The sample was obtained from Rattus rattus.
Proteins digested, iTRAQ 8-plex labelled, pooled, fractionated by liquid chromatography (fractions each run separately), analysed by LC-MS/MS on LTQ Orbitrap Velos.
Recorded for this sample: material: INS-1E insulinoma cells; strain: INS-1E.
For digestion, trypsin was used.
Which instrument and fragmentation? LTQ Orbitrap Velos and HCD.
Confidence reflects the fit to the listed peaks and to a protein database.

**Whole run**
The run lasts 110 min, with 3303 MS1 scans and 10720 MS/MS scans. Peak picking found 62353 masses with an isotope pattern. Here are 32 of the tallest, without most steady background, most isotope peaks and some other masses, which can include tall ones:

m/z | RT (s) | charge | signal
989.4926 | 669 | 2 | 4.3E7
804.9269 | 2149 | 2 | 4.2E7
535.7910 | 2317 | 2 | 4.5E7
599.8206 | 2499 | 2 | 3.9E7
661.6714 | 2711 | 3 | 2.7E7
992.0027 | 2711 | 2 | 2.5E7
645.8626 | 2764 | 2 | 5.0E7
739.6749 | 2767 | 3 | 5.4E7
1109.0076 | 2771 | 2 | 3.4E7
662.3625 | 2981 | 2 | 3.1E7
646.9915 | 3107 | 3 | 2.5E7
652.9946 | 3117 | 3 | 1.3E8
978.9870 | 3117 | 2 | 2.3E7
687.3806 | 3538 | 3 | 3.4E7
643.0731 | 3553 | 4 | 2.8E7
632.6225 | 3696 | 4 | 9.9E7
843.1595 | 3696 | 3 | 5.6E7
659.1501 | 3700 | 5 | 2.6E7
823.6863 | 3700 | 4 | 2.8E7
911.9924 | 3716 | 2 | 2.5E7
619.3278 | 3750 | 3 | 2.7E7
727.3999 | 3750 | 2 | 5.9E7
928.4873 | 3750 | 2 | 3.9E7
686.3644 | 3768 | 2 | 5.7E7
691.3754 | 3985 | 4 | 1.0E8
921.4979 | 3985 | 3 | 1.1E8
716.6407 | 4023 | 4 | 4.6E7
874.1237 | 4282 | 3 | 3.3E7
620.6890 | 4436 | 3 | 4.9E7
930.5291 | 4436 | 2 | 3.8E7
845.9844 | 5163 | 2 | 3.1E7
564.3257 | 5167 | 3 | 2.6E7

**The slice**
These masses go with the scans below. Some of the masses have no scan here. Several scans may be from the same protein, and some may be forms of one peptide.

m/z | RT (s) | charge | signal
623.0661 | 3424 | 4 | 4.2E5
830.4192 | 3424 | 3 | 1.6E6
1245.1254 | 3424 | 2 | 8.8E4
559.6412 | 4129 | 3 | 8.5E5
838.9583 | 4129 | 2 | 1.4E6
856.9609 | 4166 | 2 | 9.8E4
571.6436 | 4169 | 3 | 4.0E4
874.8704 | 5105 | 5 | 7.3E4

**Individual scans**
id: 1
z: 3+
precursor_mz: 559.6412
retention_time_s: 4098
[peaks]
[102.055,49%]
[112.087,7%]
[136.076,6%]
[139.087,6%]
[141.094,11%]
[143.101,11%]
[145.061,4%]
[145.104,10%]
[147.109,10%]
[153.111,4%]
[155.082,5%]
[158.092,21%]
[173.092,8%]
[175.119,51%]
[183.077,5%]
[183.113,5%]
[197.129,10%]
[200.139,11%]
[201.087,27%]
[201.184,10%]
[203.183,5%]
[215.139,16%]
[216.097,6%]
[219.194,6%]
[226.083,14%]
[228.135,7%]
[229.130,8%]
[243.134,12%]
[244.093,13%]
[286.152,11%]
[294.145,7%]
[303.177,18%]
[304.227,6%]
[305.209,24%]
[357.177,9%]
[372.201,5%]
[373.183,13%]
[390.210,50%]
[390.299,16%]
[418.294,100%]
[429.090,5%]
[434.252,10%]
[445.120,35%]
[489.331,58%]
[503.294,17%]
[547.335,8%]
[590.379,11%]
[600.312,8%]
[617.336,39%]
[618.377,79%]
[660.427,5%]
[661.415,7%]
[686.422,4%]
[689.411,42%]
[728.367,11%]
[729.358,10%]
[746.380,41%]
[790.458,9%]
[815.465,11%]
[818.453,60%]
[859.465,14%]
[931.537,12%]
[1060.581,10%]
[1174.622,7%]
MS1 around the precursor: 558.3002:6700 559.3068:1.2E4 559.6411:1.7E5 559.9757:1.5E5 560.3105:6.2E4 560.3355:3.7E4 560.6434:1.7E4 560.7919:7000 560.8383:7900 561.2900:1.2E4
Fragment assignments:
175.12: y1
303.18: y3
390.21: y4
503.29: y5
617.34: y6
746.38: y7
859.47: y8
418.29: b1
489.33: b2
618.38: b3
689.41: b4
818.45: b5
931.54: b6
1060.58: b7
1174.62: b8
158.09: y1-NH3
229.13: y2-NH3
286.15: y3-NH3
372.20: y4-H2O
373.18: y4-NH3
600.31: y6-NH3
728.37: y7-H2O
729.36: y7-NH3
390.30: a1
590.38: a3
661.42: a4
790.46: a5
145.06: SG internal
173.09: AE-CO internal
183.08: AE-H2O internal
200.14: NL-CO internal
201.09: AE internal
215.14: EI-CO internal
216.10: SGA internal
226.08: EN-H2O internal
228.14: NL internal
243.13: EI internal
244.09: EN internal
357.18: IEN internal
102.06: immonium E
112.09: immonium R-NH3
305.21: tag ion
Matches: {"[+304.2054]-IAEAEIENLSGAR": "99%"}
Protein: ubiquitinyl hydrolase 1 (Otud6b, A0A1W2Q6D9, Rattus norvegicus)

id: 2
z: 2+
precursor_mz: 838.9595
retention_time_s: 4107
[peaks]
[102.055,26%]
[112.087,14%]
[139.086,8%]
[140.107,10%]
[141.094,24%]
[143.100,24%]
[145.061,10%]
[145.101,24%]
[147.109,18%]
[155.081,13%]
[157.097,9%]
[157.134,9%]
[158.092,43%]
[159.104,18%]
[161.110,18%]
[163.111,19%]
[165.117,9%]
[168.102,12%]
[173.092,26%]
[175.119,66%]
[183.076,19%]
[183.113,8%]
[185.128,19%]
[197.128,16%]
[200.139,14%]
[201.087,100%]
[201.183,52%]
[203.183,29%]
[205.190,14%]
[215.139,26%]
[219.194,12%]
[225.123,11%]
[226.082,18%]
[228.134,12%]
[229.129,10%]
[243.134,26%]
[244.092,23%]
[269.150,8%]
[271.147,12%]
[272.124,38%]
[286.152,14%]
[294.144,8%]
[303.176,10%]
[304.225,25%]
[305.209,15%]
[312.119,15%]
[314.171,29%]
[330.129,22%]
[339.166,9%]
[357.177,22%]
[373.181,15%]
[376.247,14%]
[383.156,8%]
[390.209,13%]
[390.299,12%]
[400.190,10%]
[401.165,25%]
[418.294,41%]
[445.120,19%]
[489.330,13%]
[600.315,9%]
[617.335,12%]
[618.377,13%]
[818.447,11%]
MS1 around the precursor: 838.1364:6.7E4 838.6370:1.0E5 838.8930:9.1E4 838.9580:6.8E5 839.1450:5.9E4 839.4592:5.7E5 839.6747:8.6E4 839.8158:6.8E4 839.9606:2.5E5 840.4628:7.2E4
The same neutral mass as scan 1, at another charge and at about the same time. Shared peaks include that scan's b1, b2, b3, b5, y1, y3, y4 and y6.
Fragment assignments:
175.12: y1
303.18: y3
390.21: y4
617.34: y6
418.29: b1
489.33: b2
618.38: b3
818.45: b5
158.09: y1-NH3
229.13: y2-NH3
286.15: y3-NH3
373.18: y4-NH3
600.32: y6-NH3
390.30: a1
272.12: AEA internal
312.12: EAE-H2O internal
314.17: AEI internal
330.13: EAE internal
339.17: IEN-H2O internal
357.18: IEN internal
401.17: AEAE internal
102.06: immonium E
112.09: immonium R-NH3
305.21: tag ion
Matches: {"[+304.2054]-IAEAEIENLSGAR": "99%"}
Protein: ubiquitinyl hydrolase 1 (Otud6b, A0A1W2Q6D9, Rattus norvegicus)

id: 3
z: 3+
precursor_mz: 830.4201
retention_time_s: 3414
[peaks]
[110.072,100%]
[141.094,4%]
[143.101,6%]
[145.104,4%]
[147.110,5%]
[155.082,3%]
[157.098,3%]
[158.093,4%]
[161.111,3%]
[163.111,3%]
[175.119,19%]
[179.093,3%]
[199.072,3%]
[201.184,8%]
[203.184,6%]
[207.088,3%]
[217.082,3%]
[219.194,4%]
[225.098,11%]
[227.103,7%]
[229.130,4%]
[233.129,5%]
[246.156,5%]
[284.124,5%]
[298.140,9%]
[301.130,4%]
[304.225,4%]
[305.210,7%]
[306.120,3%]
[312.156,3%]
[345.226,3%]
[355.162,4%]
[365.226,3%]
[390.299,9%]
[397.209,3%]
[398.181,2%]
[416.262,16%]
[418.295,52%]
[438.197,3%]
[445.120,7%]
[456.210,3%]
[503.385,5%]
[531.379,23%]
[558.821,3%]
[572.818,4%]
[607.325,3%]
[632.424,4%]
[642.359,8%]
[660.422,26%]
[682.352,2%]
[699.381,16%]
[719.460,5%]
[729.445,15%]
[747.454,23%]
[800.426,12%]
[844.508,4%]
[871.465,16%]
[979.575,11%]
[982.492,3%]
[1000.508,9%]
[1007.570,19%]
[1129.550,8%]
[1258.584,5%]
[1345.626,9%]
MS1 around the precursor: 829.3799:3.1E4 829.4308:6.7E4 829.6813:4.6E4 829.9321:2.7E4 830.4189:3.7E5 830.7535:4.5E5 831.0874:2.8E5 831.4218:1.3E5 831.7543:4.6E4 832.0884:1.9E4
Fragment assignments:
175.12: y1
246.16: y2
345.23: y3
416.26: y4
642.36: y6
699.38: y7
800.43: y8
871.47: y9
1000.51: y10
1129.55: y11
1258.58: y12
1345.63: y13
418.30: b1
531.38: b2
660.42: b3
747.45: b4
844.51: b5
1007.57: b6
572.82: b7++
158.09: y1-NH3
229.13: y2-NH3
682.35: y7-NH3
982.49: y10-H2O
729.45: b4-H2O
607.33: b8-H2O++
390.30: a1
503.39: a2
632.42: a3
719.46: a4
979.58: a6
155.08: GP internal
199.07: ES-H2O internal
207.09: HS-H2O internal
217.08: ES internal
225.10: HS internal
227.10: PE internal
284.12: GPE internal
298.14: PEA internal
301.13: YH internal
355.16: GPEA internal
397.21: PEAV internal
398.18: PYH internal
110.07: immonium H
305.21: tag ion
Matches: {"[+304.2054]-LLESPYHSEEEATGPEAVAR": "99%"}
Protein: Selenoprotein O (Selenoo, B2GVA1, Rattus norvegicus)

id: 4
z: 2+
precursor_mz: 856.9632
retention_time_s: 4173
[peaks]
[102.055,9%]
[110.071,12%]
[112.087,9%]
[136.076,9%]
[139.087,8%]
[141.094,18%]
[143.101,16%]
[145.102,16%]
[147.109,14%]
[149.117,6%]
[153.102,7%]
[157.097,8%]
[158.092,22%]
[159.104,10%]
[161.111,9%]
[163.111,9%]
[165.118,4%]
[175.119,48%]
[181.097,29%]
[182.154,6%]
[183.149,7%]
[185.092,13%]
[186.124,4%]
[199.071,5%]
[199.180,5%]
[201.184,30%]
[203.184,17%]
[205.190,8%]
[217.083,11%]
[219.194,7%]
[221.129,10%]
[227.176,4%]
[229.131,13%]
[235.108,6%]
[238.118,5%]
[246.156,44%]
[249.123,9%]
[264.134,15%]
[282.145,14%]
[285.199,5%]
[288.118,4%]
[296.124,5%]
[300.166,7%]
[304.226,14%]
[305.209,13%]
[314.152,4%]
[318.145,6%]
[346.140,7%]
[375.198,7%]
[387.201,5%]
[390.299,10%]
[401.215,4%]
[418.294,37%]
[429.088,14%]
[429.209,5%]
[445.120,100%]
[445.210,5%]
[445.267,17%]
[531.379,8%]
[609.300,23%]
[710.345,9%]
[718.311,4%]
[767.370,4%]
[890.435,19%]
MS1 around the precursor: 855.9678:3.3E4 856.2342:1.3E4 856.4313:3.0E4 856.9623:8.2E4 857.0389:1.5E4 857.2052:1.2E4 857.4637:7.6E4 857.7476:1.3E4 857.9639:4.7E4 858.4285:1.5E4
Fragment assignments:
175.12: y1
246.16: y2
375.20: y3
609.30: y5
710.35: y6
418.29: b1
531.38: b2
158.09: y1-NH3
229.13: y2-NH3
445.21: y4-NH3
890.44: y8-CH4SO
390.30: a1
288.12: SEA internal
346.14: PM[+15.9949]T internal
102.06: immonium E
112.09: immonium R-NH3
305.21: tag ion
Matches: {"[+304.2054]-IILDPM[+15.9949]TFSEAR": "99%"}
Protein: a variant or close relative of Catenin alpha-1 (Ctnna1, Q5U302, Rattus norvegicus)

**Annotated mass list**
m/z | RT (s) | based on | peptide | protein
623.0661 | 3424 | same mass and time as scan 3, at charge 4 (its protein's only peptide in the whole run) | [+304.2054]-LLESPYHSEEEATGPEAVAR | Selenoo (rests on one peptide)
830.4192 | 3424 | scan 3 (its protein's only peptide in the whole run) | [+304.2054]-LLESPYHSEEEATGPEAVAR | Selenoo (rests on one peptide)
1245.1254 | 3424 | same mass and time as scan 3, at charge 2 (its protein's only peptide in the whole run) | [+304.2054]-LLESPYHSEEEATGPEAVAR | Selenoo (rests on one peptide)
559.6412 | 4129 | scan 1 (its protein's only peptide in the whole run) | [+304.2054]-IAEAEIENLSGAR | Otud6b (rests on one peptide)
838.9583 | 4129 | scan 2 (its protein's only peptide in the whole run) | [+304.2054]-IAEAEIENLSGAR | Otud6b (rests on one peptide)
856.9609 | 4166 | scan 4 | [+304.2054]-IILDPM[+15.9949]TFSEAR | a variant or close relative of Ctnna1
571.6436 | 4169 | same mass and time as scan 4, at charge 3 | [+304.2054]-IILDPM[+15.9949]TFSEAR | a variant or close relative of Ctnna1
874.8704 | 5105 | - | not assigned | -